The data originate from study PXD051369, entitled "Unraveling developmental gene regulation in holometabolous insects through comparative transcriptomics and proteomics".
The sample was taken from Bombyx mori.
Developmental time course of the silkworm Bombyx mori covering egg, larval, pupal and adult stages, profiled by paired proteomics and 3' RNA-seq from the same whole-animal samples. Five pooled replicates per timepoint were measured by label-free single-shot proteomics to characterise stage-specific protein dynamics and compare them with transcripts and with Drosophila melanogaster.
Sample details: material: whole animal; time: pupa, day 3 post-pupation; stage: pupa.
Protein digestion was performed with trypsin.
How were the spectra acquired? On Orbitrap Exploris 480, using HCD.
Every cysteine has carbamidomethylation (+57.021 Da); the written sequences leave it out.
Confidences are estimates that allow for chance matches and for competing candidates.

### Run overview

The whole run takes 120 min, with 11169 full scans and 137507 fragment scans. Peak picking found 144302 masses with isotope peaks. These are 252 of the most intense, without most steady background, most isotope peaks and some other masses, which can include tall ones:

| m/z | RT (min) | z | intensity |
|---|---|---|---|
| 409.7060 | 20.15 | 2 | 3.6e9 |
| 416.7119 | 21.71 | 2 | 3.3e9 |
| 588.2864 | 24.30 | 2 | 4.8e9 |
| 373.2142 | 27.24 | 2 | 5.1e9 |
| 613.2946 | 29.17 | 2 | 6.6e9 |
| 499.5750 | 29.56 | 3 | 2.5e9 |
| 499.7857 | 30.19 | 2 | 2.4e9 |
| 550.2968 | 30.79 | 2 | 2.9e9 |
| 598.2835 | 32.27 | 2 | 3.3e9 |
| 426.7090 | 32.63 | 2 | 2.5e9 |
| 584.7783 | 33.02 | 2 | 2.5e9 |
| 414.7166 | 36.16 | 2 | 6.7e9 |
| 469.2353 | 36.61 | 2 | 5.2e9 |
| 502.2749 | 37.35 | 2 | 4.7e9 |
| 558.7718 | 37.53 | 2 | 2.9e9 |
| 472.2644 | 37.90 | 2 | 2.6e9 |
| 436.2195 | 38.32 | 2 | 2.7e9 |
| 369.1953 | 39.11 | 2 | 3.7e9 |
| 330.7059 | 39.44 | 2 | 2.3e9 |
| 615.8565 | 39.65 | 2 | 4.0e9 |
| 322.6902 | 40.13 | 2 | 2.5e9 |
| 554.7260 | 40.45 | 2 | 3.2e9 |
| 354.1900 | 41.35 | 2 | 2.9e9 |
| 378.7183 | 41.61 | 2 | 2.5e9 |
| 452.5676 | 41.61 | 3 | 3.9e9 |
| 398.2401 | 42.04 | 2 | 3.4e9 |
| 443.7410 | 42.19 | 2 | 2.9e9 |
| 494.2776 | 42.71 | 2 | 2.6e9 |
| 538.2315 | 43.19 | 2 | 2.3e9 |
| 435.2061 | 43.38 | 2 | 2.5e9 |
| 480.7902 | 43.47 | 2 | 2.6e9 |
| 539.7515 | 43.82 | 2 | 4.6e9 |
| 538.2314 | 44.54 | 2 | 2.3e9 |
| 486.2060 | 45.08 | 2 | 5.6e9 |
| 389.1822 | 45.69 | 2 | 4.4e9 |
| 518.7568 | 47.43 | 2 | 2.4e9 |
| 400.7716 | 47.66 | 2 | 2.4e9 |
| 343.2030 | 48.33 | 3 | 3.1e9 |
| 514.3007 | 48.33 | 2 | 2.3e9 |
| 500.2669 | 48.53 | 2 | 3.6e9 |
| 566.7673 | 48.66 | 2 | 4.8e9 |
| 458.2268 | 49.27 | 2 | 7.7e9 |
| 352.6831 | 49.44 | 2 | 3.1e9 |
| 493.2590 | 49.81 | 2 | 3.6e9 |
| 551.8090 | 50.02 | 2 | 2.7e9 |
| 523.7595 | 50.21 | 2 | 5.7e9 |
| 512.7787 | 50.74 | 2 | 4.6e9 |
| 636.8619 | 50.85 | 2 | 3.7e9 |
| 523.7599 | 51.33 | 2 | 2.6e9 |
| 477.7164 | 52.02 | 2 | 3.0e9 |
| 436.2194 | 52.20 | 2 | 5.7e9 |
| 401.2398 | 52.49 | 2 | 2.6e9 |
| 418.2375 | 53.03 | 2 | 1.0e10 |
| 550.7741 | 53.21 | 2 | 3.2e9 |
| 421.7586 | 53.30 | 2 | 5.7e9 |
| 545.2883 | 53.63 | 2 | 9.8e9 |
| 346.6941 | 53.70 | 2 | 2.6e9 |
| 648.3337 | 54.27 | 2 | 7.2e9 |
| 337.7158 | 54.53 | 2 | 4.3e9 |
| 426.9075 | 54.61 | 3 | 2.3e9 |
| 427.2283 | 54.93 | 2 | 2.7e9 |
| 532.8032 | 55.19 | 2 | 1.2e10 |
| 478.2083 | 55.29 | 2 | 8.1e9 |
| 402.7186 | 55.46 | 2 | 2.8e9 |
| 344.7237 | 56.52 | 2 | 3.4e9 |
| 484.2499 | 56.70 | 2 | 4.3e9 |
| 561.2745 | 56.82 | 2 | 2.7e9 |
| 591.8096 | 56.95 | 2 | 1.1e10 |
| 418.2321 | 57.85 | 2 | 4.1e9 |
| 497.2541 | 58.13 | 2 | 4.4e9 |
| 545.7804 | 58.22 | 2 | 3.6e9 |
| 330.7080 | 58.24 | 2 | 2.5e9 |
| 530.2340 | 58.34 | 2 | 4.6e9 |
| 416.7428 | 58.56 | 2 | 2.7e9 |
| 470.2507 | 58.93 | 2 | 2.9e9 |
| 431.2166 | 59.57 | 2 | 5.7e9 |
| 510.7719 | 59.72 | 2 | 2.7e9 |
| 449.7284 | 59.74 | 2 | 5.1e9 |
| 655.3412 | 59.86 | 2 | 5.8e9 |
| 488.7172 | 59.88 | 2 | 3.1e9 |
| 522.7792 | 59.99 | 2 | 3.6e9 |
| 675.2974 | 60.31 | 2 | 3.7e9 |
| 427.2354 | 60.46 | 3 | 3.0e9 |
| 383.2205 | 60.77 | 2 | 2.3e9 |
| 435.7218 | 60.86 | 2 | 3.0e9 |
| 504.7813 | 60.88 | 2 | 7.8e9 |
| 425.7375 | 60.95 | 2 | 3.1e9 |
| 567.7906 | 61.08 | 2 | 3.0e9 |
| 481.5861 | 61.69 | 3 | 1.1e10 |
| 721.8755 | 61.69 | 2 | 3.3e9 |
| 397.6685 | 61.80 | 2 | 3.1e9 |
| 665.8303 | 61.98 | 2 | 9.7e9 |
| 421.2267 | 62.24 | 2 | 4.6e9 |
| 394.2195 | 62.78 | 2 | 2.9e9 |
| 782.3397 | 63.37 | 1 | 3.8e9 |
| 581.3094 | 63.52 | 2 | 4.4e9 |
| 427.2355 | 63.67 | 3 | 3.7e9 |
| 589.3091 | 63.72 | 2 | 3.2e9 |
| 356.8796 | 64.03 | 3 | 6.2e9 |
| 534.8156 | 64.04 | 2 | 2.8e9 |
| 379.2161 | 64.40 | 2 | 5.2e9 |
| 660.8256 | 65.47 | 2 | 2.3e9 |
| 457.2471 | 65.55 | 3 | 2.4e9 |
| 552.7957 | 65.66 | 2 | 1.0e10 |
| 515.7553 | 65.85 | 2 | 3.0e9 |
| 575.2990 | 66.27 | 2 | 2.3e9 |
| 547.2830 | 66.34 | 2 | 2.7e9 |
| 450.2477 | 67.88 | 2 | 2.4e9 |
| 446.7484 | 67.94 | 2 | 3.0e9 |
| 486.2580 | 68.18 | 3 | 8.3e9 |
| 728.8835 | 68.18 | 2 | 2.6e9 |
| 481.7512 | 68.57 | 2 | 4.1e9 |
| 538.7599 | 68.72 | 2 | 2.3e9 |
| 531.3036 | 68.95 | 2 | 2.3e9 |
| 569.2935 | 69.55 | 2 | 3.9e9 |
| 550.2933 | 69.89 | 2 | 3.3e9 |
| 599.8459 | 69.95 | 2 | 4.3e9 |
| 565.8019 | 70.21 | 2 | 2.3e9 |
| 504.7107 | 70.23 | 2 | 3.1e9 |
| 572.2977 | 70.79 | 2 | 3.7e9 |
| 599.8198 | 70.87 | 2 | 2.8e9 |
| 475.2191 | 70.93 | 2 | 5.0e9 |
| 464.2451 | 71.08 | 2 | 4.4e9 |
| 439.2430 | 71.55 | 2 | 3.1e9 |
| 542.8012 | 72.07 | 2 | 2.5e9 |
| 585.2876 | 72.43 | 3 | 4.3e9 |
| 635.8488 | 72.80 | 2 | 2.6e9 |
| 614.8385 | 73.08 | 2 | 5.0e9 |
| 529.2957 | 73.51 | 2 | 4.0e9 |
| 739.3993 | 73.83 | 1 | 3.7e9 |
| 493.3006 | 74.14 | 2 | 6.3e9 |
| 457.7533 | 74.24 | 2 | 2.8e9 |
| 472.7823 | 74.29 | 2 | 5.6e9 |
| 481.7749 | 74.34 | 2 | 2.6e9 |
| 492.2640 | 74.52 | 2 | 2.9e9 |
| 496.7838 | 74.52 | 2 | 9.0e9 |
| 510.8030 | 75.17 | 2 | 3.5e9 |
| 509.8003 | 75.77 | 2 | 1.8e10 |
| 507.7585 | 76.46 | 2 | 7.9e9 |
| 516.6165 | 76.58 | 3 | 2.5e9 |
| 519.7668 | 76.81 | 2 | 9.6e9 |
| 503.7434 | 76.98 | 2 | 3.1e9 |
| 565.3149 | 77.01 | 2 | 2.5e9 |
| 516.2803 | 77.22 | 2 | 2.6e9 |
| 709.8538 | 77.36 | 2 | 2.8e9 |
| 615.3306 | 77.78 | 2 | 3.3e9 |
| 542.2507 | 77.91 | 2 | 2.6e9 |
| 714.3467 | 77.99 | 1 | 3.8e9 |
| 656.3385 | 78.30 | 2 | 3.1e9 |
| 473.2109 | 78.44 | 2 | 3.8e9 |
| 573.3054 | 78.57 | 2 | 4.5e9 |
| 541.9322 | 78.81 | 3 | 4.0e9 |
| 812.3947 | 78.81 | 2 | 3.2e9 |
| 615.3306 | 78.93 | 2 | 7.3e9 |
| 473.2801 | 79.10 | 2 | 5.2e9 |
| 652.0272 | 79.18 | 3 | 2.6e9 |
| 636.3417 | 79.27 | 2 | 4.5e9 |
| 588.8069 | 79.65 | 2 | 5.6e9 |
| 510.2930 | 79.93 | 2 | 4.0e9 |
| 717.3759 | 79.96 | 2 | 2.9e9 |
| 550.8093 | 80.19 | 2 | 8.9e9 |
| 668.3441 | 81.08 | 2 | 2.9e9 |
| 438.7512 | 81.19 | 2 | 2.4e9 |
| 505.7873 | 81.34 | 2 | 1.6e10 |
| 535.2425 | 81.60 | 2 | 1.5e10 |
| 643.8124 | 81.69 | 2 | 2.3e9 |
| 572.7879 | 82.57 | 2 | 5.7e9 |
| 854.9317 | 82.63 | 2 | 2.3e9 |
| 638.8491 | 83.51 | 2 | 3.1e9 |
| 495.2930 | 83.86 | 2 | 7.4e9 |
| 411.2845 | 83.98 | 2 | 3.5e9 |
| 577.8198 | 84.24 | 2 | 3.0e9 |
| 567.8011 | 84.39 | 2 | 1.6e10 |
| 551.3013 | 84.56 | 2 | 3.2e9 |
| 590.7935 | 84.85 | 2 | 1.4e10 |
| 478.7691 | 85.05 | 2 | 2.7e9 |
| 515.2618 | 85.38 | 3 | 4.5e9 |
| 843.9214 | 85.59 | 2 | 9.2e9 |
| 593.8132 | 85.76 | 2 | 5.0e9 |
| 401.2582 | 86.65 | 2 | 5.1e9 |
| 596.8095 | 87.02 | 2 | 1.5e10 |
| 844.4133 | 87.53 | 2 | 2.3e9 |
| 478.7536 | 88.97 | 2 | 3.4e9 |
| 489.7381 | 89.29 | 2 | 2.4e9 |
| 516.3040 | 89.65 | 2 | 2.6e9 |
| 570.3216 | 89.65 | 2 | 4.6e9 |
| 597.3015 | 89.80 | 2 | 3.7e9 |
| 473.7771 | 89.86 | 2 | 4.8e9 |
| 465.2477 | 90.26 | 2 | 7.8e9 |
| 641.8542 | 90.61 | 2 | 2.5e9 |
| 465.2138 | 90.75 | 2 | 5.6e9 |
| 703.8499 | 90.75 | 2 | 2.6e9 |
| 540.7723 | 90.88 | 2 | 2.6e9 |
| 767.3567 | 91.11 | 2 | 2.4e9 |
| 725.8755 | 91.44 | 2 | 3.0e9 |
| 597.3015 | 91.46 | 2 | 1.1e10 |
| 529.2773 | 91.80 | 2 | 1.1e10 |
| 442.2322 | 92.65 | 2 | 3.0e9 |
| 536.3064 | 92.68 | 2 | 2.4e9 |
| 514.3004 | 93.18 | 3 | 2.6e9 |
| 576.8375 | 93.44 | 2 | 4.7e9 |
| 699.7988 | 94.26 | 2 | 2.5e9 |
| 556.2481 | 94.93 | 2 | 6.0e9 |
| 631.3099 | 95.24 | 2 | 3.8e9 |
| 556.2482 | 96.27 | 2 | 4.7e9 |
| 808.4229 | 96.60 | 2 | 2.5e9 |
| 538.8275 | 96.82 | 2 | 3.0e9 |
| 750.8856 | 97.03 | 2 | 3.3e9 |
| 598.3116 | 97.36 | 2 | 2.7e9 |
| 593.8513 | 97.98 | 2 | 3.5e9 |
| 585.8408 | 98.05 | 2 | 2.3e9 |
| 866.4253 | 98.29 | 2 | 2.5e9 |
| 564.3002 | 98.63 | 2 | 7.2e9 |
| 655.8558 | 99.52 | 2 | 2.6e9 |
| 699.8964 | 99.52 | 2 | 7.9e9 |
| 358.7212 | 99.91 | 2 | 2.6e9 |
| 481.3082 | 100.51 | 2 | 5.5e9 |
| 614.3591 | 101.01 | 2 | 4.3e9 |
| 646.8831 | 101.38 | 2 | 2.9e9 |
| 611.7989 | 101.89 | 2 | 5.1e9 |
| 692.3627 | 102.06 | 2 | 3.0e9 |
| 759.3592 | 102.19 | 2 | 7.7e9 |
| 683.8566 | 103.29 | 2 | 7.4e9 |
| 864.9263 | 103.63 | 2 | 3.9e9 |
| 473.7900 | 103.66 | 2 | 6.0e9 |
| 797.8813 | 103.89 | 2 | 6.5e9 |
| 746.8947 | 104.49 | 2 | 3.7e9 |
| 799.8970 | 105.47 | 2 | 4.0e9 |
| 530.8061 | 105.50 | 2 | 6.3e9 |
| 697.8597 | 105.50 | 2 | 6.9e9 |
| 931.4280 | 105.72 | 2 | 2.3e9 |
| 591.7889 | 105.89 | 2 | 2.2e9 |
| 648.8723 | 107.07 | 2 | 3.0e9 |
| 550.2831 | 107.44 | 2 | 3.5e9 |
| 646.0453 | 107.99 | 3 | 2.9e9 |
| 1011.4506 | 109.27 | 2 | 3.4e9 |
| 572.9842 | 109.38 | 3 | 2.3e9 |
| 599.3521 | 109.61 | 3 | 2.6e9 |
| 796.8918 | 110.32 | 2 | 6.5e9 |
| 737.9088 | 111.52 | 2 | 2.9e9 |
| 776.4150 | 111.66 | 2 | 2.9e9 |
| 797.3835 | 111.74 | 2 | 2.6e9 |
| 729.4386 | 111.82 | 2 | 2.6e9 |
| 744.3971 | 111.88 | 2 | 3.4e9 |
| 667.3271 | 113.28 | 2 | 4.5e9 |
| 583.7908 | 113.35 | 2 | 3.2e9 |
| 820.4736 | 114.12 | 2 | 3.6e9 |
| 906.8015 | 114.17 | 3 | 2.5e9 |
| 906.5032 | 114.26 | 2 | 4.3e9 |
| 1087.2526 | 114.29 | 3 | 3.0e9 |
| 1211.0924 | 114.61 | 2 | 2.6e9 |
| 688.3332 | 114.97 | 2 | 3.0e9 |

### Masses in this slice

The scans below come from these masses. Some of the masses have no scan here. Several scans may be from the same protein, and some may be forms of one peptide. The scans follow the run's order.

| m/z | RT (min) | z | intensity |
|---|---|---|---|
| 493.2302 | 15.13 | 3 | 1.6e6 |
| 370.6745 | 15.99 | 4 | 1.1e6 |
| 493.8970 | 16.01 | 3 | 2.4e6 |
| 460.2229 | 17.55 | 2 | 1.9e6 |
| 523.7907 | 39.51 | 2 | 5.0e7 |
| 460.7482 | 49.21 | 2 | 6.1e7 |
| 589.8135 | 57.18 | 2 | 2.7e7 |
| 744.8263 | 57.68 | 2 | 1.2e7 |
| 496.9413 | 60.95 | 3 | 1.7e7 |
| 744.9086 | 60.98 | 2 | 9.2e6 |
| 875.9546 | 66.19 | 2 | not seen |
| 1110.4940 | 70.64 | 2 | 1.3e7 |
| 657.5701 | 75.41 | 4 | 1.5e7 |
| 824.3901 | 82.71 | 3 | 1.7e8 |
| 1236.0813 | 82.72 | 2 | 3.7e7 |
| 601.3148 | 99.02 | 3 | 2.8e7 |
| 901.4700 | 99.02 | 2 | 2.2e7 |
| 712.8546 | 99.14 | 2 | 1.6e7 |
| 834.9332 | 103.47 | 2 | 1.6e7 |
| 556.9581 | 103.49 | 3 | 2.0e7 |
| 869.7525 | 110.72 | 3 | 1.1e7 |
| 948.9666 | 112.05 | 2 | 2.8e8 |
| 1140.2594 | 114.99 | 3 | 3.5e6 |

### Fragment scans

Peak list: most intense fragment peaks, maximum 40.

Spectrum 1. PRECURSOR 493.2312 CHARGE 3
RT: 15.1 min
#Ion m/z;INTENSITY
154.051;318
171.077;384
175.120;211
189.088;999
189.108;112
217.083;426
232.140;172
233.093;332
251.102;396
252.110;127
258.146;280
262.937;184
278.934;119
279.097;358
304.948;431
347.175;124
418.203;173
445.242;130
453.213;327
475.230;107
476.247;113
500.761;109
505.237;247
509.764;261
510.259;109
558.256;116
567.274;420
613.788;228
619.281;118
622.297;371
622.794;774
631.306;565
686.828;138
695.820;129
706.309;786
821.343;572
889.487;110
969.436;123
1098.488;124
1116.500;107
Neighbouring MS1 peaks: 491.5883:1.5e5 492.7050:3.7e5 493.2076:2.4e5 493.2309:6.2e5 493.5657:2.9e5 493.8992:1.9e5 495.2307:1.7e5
Annotation:
445.242  y7^2
509.764  y8^2 +E
567.274  y9^2 +D
631.306  y10^2 +Q
217.083  b2 +SE
258.146  y2-H2O
500.761  y8-H2O^2
622.297  y10-H2O^2
622.794  y10-NH3^2
686.828  y11-H2O^2
189.088  a2
Assignment: SEQDEAEREKEK (prob. 0.90)
From: Calreticulin (crt, Q7Z1E6)
Looks chimeric with: YDSNSGGER [z=2] - y1 175.120, b2 279.097, y4 418.203, y5 505.237, y6 619.281, y7 706.309, y8 821.343

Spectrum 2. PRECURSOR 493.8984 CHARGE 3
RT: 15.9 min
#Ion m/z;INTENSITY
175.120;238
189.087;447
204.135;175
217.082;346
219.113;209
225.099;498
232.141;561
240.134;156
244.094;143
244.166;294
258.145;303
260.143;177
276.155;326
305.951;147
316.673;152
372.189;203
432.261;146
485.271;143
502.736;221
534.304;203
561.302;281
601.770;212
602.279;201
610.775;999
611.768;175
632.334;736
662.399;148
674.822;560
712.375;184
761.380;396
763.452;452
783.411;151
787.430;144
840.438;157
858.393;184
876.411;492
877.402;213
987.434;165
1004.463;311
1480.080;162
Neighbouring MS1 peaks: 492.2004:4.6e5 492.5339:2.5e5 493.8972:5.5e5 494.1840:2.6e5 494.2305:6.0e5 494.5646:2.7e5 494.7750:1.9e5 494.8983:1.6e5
Annotation:
276.155  y2 +EK
432.261  y3 +R
561.302  y4 +E
632.334  y5 +A
316.673  y5^2
761.380  y6 +E
876.411  y7 +D
1004.463  y8 +Q
502.736  y8^2
610.775  y10^2 +SE
674.822  y11^2 +K
260.143  b2 +MK
258.145  y2-H2O
372.189  y6-H2O^2
858.393  y7-H2O
987.434  y8-NH3
601.770  y10-H2O^2
189.087  int SE-CO
217.082  int SE
244.094  int QD
Assignment: MKSEQDEAEREK (prob. 0.99)
From: Calreticulin (crt, Q7Z1E6)

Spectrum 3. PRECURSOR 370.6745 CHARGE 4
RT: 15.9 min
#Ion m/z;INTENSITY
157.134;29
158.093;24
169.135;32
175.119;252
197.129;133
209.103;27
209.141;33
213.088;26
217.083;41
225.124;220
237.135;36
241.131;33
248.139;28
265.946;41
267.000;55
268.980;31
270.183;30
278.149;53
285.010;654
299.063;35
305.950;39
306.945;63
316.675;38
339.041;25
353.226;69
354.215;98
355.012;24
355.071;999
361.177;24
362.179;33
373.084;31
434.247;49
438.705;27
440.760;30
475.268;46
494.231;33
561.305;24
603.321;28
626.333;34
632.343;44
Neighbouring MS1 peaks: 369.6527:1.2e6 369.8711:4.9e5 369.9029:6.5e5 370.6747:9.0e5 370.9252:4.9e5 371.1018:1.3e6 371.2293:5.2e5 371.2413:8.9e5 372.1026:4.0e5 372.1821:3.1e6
The same neutral mass as scan 2, at another charge and at about the same time. Recurring here: that scan's y4, y5 and y5^2.
Annotation:
561.305  y4
632.343  y5 +A
316.675  y5^2
438.705  y7^2 +DE
494.231  y8-NH3^2
Assignment: MKSEQDEAEREK (prob. 0.90)
From: Calreticulin (crt, Q7Z1E6)

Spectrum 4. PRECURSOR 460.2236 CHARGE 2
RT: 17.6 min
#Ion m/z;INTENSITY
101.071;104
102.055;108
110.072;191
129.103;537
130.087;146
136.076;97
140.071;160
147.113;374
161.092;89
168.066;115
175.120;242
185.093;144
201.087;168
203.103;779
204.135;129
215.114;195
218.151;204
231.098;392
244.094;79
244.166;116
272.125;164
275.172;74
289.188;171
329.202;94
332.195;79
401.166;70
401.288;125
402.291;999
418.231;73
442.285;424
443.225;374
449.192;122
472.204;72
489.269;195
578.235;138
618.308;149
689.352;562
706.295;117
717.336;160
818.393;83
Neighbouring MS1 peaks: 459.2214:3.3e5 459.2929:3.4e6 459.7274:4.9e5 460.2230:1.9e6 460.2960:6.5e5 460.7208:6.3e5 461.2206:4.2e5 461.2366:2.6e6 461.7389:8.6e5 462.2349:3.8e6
Annotation:
147.113  y1 +K
218.151  y2 +A
289.188  y3 +A
418.231  y4 +E
489.269  y5 +A
618.308  y6 +E
689.352  y7 +A
818.393  y8 +E
231.098  b2 +TE
129.103  y1-H2O
130.087  y1-NH3
203.103  a2
272.125  int AEA
401.166  int EAEA
102.055  immonium E
Assignment: TEAEAEAAK (prob. 0.99)
From: Proteasome subunit alpha type (A0A8R2M533)

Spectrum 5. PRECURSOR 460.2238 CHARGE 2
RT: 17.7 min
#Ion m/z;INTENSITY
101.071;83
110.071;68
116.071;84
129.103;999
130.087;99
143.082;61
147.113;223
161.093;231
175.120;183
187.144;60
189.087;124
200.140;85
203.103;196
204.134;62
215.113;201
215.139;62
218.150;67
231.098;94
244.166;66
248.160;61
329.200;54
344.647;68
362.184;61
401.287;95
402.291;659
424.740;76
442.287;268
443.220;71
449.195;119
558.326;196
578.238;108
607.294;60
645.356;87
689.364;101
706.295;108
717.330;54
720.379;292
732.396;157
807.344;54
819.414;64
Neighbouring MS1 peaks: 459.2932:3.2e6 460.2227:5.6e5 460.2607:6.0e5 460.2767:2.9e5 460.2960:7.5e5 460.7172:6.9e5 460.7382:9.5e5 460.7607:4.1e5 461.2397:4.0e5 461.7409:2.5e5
Same precursor as scan 4 and at about the same time. Shared peaks include scan 4's b2, y1 and y2.
Annotation:
147.113  y1 +K
218.150  y2 +A
231.098  b2 +TE
129.103  y1-H2O
130.087  y1-NH3
200.140  y2-H2O
203.103  a2
Assignment: TEAEAEAAK (prob. 0.90)
From: Proteasome subunit alpha type (A0A8R2M533)

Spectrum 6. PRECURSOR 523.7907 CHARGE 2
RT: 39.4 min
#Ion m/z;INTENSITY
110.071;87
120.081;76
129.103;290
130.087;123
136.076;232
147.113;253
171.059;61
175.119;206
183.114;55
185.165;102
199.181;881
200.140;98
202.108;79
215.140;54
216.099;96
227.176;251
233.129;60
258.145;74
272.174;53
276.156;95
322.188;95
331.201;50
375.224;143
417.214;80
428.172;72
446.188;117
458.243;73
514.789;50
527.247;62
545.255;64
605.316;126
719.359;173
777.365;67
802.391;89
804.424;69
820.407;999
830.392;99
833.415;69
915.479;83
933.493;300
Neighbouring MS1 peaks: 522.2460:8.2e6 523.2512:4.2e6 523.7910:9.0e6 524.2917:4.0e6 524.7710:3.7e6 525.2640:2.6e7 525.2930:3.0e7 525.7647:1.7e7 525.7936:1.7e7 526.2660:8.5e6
Annotation:
147.113  y1 +K
276.156  y2 +E
375.224  y3 +V
605.316  y5 +TE
719.359  y6 +N
820.407  y7 +T
933.493  y8 +L
227.176  b2 +IL
129.103  y1-H2O
130.087  y1-NH3
258.145  y2-H2O
802.391  y7-H2O
915.479  y8-H2O
458.243  y8-H2O^2
199.181  a2
514.789  precursor-H2O^2
215.140  int LT
216.099  int TN
446.188  int TNTE
Assignment: ILTNTEVEK (prob. 0.99)
From: Proteasome subunit alpha type (A0A8R2M533)

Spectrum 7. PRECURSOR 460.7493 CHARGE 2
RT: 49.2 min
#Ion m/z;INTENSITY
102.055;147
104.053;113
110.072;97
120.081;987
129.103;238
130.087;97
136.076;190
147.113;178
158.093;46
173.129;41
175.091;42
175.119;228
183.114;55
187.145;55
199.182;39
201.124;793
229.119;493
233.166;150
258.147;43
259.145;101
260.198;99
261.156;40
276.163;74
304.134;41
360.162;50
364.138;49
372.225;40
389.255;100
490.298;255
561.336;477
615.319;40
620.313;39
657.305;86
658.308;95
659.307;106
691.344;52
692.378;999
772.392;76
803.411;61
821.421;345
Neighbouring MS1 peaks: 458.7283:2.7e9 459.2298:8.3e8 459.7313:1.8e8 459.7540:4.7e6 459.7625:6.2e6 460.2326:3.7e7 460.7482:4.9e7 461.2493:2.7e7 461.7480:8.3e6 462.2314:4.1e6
Annotation:
175.119  y1 +R
389.255  y3 +LT
490.298  y4 +T
561.336  y5 +A
692.378  y6 +M
821.421  y7 +E
229.119  b2 +VE
360.162  b3 +M
158.093  y1-NH3
372.225  y3-NH3
803.411  y7-H2O
201.124  a2
304.134  int MAT
102.055  immonium E
104.053  immonium M
Assignment: VEMATLTR (prob. 0.99)
From: Proteasome subunit alpha type (A0A8R2M533)

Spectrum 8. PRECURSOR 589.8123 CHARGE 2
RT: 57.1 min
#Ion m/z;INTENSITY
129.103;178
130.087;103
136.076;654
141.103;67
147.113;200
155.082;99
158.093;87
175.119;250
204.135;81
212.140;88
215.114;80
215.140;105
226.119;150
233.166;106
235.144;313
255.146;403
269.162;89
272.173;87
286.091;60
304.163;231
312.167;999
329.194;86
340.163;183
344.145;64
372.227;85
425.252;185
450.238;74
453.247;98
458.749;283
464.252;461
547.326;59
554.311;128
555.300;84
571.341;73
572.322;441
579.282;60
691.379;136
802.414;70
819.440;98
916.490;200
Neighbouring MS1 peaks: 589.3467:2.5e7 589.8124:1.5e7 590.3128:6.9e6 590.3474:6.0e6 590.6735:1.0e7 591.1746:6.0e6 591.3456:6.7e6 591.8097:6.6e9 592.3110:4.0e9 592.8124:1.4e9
Annotation:
147.113  y1 +K
464.252  y4 +PGY
691.379  y6 +NI
819.440  y7 +Q
916.490  y8 +P
458.749  y8^2
129.103  y1-H2O
130.087  y1-NH3
802.414  y7-NH3
450.238  y8-NH3^2
235.144  a2
340.163  int PQN
453.247  int PQNI
136.076  immonium Y
Assignment: VYPQNIPGYK (prob. 0.99)
From: NADH dehydrogenase (Ubiquinone) Fe-S protein 8 (693098, Q2F5Y0)

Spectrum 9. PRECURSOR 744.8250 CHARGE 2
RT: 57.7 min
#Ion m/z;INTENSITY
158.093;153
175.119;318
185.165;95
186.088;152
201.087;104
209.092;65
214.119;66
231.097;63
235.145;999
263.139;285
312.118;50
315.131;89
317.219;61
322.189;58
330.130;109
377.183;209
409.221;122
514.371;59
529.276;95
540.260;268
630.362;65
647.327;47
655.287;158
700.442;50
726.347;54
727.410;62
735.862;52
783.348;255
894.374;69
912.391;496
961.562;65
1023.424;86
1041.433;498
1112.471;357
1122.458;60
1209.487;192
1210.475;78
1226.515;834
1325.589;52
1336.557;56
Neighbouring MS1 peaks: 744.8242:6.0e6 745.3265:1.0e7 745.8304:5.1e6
Annotation:
175.119  y1 +R
322.189  y2 +F
409.221  y3 +S
540.260  y4 +M
655.287  y5 +D
783.348  y6 +Q
912.391  y7 +E
1041.433  y8 +E
1112.471  y9 +A
1226.515  y10 +N
1325.589  y11 +V
263.139  b2 +YV
377.183  b3 +N
158.093  y1-NH3
894.374  y7-H2O
1023.424  y8-H2O
1209.487  y10-NH3
235.145  a2
186.088  int NA
201.087  int AE
214.119  int VN
312.118  int AEE-H2O
315.131  int NAE
330.130  int AEE
Assignment: YVNAEEQDMSFR (prob. 0.99)
From: NADH dehydrogenase (Ubiquinone) Fe-S protein 8 (693098, Q2F5Y0)

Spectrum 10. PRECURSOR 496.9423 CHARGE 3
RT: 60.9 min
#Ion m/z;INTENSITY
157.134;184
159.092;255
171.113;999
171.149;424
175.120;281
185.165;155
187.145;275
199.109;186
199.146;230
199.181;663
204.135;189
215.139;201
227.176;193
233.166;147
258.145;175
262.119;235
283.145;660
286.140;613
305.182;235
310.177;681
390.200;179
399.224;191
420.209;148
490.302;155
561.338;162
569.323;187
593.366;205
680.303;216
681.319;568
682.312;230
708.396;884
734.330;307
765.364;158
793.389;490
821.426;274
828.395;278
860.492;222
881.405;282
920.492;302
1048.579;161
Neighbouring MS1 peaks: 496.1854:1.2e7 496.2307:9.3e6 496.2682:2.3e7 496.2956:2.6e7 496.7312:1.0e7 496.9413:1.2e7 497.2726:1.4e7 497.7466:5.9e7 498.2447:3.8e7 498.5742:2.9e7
Against scan 7, the neutral mass is about 568.32 Da heavier. Shared peaks include scan 7's y1, y4, y5 and y7.
Annotation:
175.120  y1 +R
490.302  y4 +TLT
561.338  y5 +A
821.426  y7 +EM
920.492  y8 +V
1048.579  y9 +K
215.139  b2 +LT
569.323  b5 +PEK
399.224  b7^2 +VE
187.145  a2
Assignment: LTPEKVEMATLTR (prob. 0.99)
From: Proteasome subunit alpha type (A0A8R2M533)
Looks chimeric with: YFNFDSAK [z=2] - y3 305.182, y4 420.209, y6 681.319, y7 828.395

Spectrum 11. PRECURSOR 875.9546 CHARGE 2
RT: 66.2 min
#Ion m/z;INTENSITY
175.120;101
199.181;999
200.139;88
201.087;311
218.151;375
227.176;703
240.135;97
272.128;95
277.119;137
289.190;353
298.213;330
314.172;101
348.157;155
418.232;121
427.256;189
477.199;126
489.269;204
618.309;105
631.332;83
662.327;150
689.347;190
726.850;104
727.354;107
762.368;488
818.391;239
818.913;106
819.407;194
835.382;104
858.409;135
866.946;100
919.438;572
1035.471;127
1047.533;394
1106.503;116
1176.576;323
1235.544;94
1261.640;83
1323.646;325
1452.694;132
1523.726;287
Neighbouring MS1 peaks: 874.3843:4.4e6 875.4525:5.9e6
Annotation:
218.151  y2 +AK
289.190  y3 +A
418.232  y4 +E
489.269  y5 +A
618.309  y6 +E
689.347  y7 +A
818.391  y8 +E
919.438  y9 +T
1047.533  y10 +K
1176.576  y11 +E
1323.646  y12 +F
662.327  y12^2
1452.694  y13 +E
726.850  y13^2
1523.726  y14 +A
762.368  y14^2
818.913  y15^2 +I
227.176  b2 +LI
298.213  b3 +A
427.256  b4 +E
1261.640  b11
200.139  y2-H2O
199.181  a2
866.946  precursor-NH3^2
201.087  int AE
277.119  int EF
314.172  int IAE
348.157  int AEF
477.199  int AEFE
727.354  y13^2 M+1
819.407  y15^2 M+1
Assignment: LIAEFEKTEAEAEAAK picked at isotope +1 (prob. 0.99)
From: Proteasome subunit alpha type (A0A8R2M533)

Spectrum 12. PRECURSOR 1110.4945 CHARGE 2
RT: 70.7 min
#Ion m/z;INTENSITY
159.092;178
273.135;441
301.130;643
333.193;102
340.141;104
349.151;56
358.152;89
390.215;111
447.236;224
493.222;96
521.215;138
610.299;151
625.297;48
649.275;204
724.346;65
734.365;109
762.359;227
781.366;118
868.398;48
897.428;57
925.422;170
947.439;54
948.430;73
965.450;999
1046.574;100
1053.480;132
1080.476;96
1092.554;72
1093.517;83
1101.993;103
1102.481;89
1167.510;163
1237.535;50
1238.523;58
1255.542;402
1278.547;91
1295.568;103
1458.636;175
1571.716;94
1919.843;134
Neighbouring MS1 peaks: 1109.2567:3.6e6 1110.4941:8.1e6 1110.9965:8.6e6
Annotation:
333.193  y2 +WK
390.215  y3 +G
447.236  y4 +G
610.299  y5 +Y
724.346  y6 +N
781.366  y7 +G
868.398  y8 +S
965.450  y9 +P
1080.476  y10 +D
1167.510  y11 +S
1295.568  y12 +Q
1458.636  y13 +Y
1571.716  y14 +L
301.130  b2 +HY
358.152  b3 +G
521.215  b4 +Y
649.275  b5 +Q
762.359  b6 +L
925.422  b7 +Y
1053.480  b8 +Q
1255.542  b10 +SD
947.439  y9-H2O
948.430  y9-NH3
1278.547  y12-NH3
340.141  b3-H2O
1237.535  b10-H2O
1238.523  b10-NH3
273.135  a2
493.222  a4
734.365  a6
897.428  a7
349.151  int GYQ
159.092  immonium W
Assignment: HYGYQLYQSDPSGNYGGWK (prob. 0.99)
From: Proteasome subunit alpha type (A0A8R2M533)

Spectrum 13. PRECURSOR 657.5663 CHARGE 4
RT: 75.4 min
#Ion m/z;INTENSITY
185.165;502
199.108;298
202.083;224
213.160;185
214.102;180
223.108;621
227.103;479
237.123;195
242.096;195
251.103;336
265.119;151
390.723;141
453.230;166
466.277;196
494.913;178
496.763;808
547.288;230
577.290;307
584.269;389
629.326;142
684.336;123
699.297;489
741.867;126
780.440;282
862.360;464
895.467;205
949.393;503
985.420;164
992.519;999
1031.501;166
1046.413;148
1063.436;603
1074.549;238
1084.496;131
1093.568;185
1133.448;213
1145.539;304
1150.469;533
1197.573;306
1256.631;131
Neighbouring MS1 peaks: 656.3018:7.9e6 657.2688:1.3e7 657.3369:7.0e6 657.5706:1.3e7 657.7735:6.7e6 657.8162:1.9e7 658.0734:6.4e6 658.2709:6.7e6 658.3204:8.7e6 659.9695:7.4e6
Annotation:
466.277  y3 +YKR
780.440  y6 +SNL
390.723  y6^2
895.467  y7 +D
992.519  y8 +P
496.763  y8^2
1093.568  y9 +T
547.288  y9^2
1256.631  y10 +Y
741.867  y12^2 +PE
494.913  y12^3
684.336  y17^3
577.290  b5
1031.501  b9
1145.539  b10 +N
Assignment: GPWVHPEIDNPEYTPDSNLYKR (prob. 0.90)
From: Calreticulin (crt, Q7Z1E6)
Looks chimeric with: YSNSYDMFMR [z=2] - b2 251.103, y3 453.230, y4 584.269, y5 699.297, y6 862.360, y7 949.393, y8 1063.436, y9 1150.469

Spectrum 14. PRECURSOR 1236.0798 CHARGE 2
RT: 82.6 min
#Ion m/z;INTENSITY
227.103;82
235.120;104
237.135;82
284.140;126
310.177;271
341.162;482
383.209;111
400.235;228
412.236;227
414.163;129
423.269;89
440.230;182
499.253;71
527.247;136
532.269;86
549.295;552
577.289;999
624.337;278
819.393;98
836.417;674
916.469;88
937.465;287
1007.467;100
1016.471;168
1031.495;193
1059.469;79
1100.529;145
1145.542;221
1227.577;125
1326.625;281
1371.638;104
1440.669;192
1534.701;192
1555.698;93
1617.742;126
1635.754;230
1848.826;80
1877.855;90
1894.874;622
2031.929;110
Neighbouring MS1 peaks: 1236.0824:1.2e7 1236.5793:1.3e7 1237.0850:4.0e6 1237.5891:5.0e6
Compared with scan 13, this peptide measures about 156.09 Da lighter. Shared peaks include that scan's b5, b9 and b10. Moved by the same mass: scan 13's y6 to 624.337 (y5 here), y8 to 836.417 (y7 here), y9 to 937.465 (y8 here), y10 to 1100.529 (y9 here).
Annotation:
310.177  y2 +YK
624.337  y5 +SNL
836.417  y7 +PD
937.465  y8 +T
1100.529  y9 +Y
1326.625  y11 +PE
1440.669  y12 +N
1555.698  y13 +D
1894.874  y16 +PEI
2031.929  y17 +H
1016.471  y17^2
341.162  b3 +GPW
440.230  b4 +V
577.289  b5 +H
916.469  b8 +PEI
1031.495  b9 +D
1145.542  b10 +N
1371.638  b12 +PE
1534.701  b13 +Y
1635.754  b14 +T
819.393  y7-NH3
1877.855  y16-NH3
1007.467  y17-H2O^2
1617.742  b14-H2O
412.236  a4
549.295  a5
1227.577  precursor-NH3^2
227.103  int PE
235.120  int HP
237.135  int VH
284.140  int PW
383.209  int PWV
414.163  int PDSN
527.247  int PDSNL
Assignment: GPWVHPEIDNPEYTPDSNLYK (prob. 0.99)
From: Calreticulin (crt, Q7Z1E6)

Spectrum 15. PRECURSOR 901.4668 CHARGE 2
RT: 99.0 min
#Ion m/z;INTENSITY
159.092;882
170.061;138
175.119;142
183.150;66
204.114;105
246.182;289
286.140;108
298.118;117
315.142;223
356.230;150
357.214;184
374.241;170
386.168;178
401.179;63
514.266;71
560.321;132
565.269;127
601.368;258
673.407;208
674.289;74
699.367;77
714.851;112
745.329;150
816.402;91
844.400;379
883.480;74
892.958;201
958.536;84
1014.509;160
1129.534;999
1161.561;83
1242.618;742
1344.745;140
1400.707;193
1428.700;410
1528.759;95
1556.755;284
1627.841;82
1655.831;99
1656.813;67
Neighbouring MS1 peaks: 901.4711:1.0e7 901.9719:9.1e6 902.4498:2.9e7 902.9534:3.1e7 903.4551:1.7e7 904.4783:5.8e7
Annotation:
246.182  y2 +VK
374.241  y3 +Q
560.321  y4 +W
673.407  y5 +L
958.536  y8 +GLD
401.179  b3 +RDE
514.266  b4 +I
674.289  b5 +C
745.329  b6 +A
844.400  b7 +V
1014.509  b9 +GL
1129.534  b10 +D
565.269  b10^2
1242.618  b11 +L
1428.700  b12 +W
714.851  b12^2
1556.755  b13 +Q
1655.831  b14 +V
356.230  y3-H2O
357.214  y3-NH3
816.402  a7
1400.707  a12
1528.759  a13
1627.841  a14
892.958  precursor-NH3^2
286.140  int GLD
159.092  immonium W
Assignment: RDEICAVGLDLWQVK (prob. 0.99)
From: Calreticulin (crt, Q7Z1E6)

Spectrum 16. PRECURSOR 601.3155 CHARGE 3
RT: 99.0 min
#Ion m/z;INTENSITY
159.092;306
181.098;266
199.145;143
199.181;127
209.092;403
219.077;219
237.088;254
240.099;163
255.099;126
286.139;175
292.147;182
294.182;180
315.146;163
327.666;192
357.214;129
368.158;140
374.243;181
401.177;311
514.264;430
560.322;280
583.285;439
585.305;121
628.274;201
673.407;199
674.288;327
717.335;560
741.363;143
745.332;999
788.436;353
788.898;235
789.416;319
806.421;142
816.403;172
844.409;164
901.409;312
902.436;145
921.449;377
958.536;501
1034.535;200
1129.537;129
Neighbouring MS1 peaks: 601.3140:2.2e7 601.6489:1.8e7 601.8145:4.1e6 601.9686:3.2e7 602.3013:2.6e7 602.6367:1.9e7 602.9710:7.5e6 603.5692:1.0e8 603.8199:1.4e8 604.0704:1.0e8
The same neutral mass as scan 15, at another charge and at about the same time. Recurring here: scan 15's b5, b6, b7, b10, y3, y4, y5 and y8.
Annotation:
374.243  y3 +QVK
560.322  y4 +W
673.407  y5 +L
788.436  y6 +D
958.536  y8 +GL
401.177  b3 +RDE
514.264  b4 +I
674.288  b5 +C
745.332  b6 +A
844.409  b7 +V
901.409  b8 +G
1129.537  b10 +LD
357.214  y3-NH3
717.335  a6
816.403  a7
286.139  int GLD
315.146  int WQ
159.092  immonium W
Assignment: RDEICAVGLDLWQVK (prob. 0.99)
From: Calreticulin (crt, Q7Z1E6)

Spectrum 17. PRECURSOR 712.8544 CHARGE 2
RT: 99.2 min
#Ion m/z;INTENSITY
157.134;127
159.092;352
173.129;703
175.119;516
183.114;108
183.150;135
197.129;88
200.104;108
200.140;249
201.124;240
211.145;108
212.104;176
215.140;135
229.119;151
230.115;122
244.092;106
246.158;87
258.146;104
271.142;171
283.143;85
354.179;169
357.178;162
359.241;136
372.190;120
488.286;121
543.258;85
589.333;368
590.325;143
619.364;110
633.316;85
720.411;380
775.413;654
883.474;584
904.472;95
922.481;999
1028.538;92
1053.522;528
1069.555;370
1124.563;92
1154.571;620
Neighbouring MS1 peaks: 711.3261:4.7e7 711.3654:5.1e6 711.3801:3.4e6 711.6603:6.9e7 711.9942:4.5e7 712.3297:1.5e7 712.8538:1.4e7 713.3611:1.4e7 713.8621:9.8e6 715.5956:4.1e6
Annotation:
175.119  y1 +R
246.158  y2 +A
359.241  y3 +L
488.286  y4 +E
589.333  y5 +T
775.413  y6 +W
922.481  y7 +F
1053.522  y8 +M
1154.571  y9 +T
271.142  b3 +AAQ
372.190  b4 +T
904.472  y7-H2O
354.179  b4-H2O
200.104  int AQ
212.104  int QT-H2O
230.115  int QT
159.092  immonium W
Assignment: AAQTMFWTELAR (prob. 0.99)
From: NADH dehydrogenase (Ubiquinone) Fe-S protein 8 (693098, Q2F5Y0)
Looks chimeric with: LDQWYTTMLVR [z=2] - b2 229.119, b3 357.178, b4 543.258, y5 619.364, y6 720.411, y7 883.474, y8 1069.555

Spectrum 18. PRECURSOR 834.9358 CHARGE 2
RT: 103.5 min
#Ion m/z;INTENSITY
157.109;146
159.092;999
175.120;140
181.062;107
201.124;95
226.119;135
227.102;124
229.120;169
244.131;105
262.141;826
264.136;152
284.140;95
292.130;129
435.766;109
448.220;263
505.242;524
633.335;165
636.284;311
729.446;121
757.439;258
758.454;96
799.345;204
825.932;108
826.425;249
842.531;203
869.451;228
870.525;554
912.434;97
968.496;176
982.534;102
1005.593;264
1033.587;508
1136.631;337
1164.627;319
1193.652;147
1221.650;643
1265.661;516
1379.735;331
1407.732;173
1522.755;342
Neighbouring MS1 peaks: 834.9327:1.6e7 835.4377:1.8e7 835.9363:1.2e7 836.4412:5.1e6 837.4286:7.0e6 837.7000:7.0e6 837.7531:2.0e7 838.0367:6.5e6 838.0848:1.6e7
Annotation:
262.141  y2 +DK
448.220  y3 +W
505.242  y4 +G
636.284  y5 +M
799.345  y6 +Y
912.434  y7 +L
757.439  b7
870.525  b8 +L
435.766  b8^2
1033.587  b9 +Y
1164.627  b10 +M
1221.650  b11 +G
1407.732  b12 +W
1522.755  b13 +D
244.131  y2-H2O
729.446  a7
842.531  a8
1005.593  a9
1136.631  a10
1193.652  a11
1379.735  a12
825.932  precursor-H2O^2
826.425  precursor-NH3^2
201.124  int SI
159.092  immonium W
Assignment: RPFGVSILYMGWDK (prob. 0.99)
From: Proteasome subunit alpha type (A0A8R2M533)

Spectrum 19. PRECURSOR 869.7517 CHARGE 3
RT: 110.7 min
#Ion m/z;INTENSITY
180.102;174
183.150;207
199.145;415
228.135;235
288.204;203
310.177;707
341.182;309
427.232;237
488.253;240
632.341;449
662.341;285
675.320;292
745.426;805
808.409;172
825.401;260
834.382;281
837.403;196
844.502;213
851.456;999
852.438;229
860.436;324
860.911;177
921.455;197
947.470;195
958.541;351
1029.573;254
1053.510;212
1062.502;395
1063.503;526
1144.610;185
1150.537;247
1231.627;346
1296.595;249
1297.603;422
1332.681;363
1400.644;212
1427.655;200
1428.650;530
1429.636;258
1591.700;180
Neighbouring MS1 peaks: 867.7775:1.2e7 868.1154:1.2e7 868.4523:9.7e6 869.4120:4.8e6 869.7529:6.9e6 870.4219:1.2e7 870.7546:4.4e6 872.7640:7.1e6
Annotation:
288.204  y2 +LR
632.341  y5 +TNE
745.426  y6 +L
844.502  y7 +V
958.541  y8 +N
1029.573  y9 +A
1144.610  y10 +D
1231.627  y11 +S
1332.681  y12 +T
228.135  b2 +LN
Assignment: LNDDMVCSVAGITSDANVLTNELR (prob. 0.90)
From: Proteasome subunit alpha type (A0A8R2M533)

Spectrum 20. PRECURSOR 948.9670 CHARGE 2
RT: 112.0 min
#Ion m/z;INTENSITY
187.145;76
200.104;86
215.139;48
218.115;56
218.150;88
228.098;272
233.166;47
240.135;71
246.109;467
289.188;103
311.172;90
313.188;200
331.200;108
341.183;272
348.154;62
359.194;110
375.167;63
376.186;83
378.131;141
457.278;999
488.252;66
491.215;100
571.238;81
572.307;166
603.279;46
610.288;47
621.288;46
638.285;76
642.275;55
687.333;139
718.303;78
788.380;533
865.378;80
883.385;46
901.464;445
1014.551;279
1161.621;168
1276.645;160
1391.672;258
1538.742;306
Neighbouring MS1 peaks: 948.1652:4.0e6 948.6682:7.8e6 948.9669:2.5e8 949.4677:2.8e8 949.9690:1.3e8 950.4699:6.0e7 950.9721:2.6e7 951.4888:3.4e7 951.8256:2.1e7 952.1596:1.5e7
Annotation:
218.150  y2 +AK
289.188  y3 +A
457.278  y5 +PA
572.307  y6 +D
687.333  y7 +D
788.380  y8 +T
901.464  y9 +I
1014.551  y10 +L
1161.621  y11 +F
1276.645  y12 +D
1391.672  y13 +D
1538.742  y14 +F
246.109  b3 +SGT
359.194  b4 +I
621.288  b6 +FD
883.385  b8 +DF
228.098  b3-H2O
341.183  b4-H2O
488.252  b5-H2O
603.279  b6-H2O
718.303  b7-H2O
865.378  b8-H2O
218.115  a3
331.200  a4
187.145  int TI-CO
215.139  int TI
240.135  int PAA
311.172  int PAAA
376.186  int IFD
378.131  int FDD
491.215  int IFDD
Assignment: SGTIFDDFLITDDPAAAK (prob. 0.99)
From: Calreticulin (crt, Q7Z1E6)

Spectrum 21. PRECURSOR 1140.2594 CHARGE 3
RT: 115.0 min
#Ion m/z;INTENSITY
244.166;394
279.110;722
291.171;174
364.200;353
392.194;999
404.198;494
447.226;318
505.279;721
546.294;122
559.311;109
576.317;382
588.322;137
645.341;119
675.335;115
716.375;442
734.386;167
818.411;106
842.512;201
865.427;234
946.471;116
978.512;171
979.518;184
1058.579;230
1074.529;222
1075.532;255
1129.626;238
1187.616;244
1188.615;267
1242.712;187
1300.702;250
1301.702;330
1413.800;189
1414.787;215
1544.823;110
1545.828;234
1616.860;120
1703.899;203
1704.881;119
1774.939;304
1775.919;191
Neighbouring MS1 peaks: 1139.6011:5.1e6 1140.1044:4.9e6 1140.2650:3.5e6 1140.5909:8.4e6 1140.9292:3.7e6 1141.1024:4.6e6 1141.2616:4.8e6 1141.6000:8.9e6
Annotation:
842.512  y8
1058.579  y10 +TD
1129.626  y11 +A
1242.712  y12 +L
447.226  b3 +[Acetyl]-LYQ
546.294  b4 +V
675.335  b5 +E
291.171  a2
Assignment: [Acetyl]-LYQVEYAMEAISHAGTSLGILATDGILLAAER (prob. 0.35); alternatively another sequence or form (prob. 0.65)
From: Proteasome subunit alpha type (A0A8R2M533), if the peptide is right

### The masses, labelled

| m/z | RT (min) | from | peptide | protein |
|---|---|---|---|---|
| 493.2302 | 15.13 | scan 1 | SEQDEAEREKEK | crt |
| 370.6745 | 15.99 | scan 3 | MKSEQDEAEREK | crt |
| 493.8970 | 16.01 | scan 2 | MKSEQDEAEREK | crt |
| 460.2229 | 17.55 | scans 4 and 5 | TEAEAEAAK | Proteasome subunit alpha type (A0A8R2M533) |
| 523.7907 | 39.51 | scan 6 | ILTNTEVEK | Proteasome subunit alpha type (A0A8R2M533) |
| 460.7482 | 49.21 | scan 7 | VEMATLTR | Proteasome subunit alpha type (A0A8R2M533) |
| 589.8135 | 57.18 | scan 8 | VYPQNIPGYK | NADH dehydrogenase (Ubiquinone) Fe-S protein 8 (Q2F5Y0) |
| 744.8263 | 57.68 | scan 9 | YVNAEEQDMSFR | NADH dehydrogenase (Ubiquinone) Fe-S protein 8 (Q2F5Y0) |
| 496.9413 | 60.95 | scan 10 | LTPEKVEMATLTR | Proteasome subunit alpha type (A0A8R2M533) |
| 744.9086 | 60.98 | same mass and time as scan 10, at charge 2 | LTPEKVEMATLTR | Proteasome subunit alpha type (A0A8R2M533) |
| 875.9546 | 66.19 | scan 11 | LIAEFEKTEAEAEAAK picked at isotope +1 | Proteasome subunit alpha type (A0A8R2M533) |
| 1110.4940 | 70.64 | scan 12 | HYGYQLYQSDPSGNYGGWK | Proteasome subunit alpha type (A0A8R2M533) |
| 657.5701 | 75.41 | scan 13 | GPWVHPEIDNPEYTPDSNLYKR | crt |
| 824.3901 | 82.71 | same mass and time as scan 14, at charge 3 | GPWVHPEIDNPEYTPDSNLYK | crt |
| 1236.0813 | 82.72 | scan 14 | GPWVHPEIDNPEYTPDSNLYK | crt |
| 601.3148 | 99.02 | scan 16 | RDEICAVGLDLWQVK | crt |
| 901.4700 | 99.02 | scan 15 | RDEICAVGLDLWQVK | crt |
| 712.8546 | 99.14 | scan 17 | AAQTMFWTELAR | NADH dehydrogenase (Ubiquinone) Fe-S protein 8 (Q2F5Y0) |
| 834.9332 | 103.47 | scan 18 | RPFGVSILYMGWDK | Proteasome subunit alpha type (A0A8R2M533) |
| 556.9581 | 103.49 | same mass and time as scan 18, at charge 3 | RPFGVSILYMGWDK | Proteasome subunit alpha type (A0A8R2M533) |
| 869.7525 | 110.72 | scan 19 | LNDDMVCSVAGITSDANVLTNELR | Proteasome subunit alpha type (A0A8R2M533) |
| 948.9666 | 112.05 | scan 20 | SGTIFDDFLITDDPAAAK | crt |
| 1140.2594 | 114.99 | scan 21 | [Acetyl]-LYQVEYAMEAISHAGTSLGILATDGILLAAER (only a guess) | Proteasome subunit alpha type (A0A8R2M533), if the peptide is right |

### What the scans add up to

- Scans 1, 2, 3, 13, 14, 15, 16 and 20: 6 peptides of Calreticulin (crt, Q7Z1E6). These scans cover residues 287-340 and 356-369 of its 398 residues.
- Scans 4, 5, 6, 7, 10, 11, 12, 18 and 19: 8 peptides of Proteasome subunit alpha type (A0A8R2M533). These scans cover residues 68-91, 128-160, 206-218 and 227-251 of its 257 residues. Scan 21 may belong here too.
- Scans 8, 9 and 17: 3 peptides of NADH dehydrogenase (Ubiquinone) Fe-S protein 8 (693098, Q2F5Y0). These scans cover residues 39-60 and 66-77 of its 221 residues.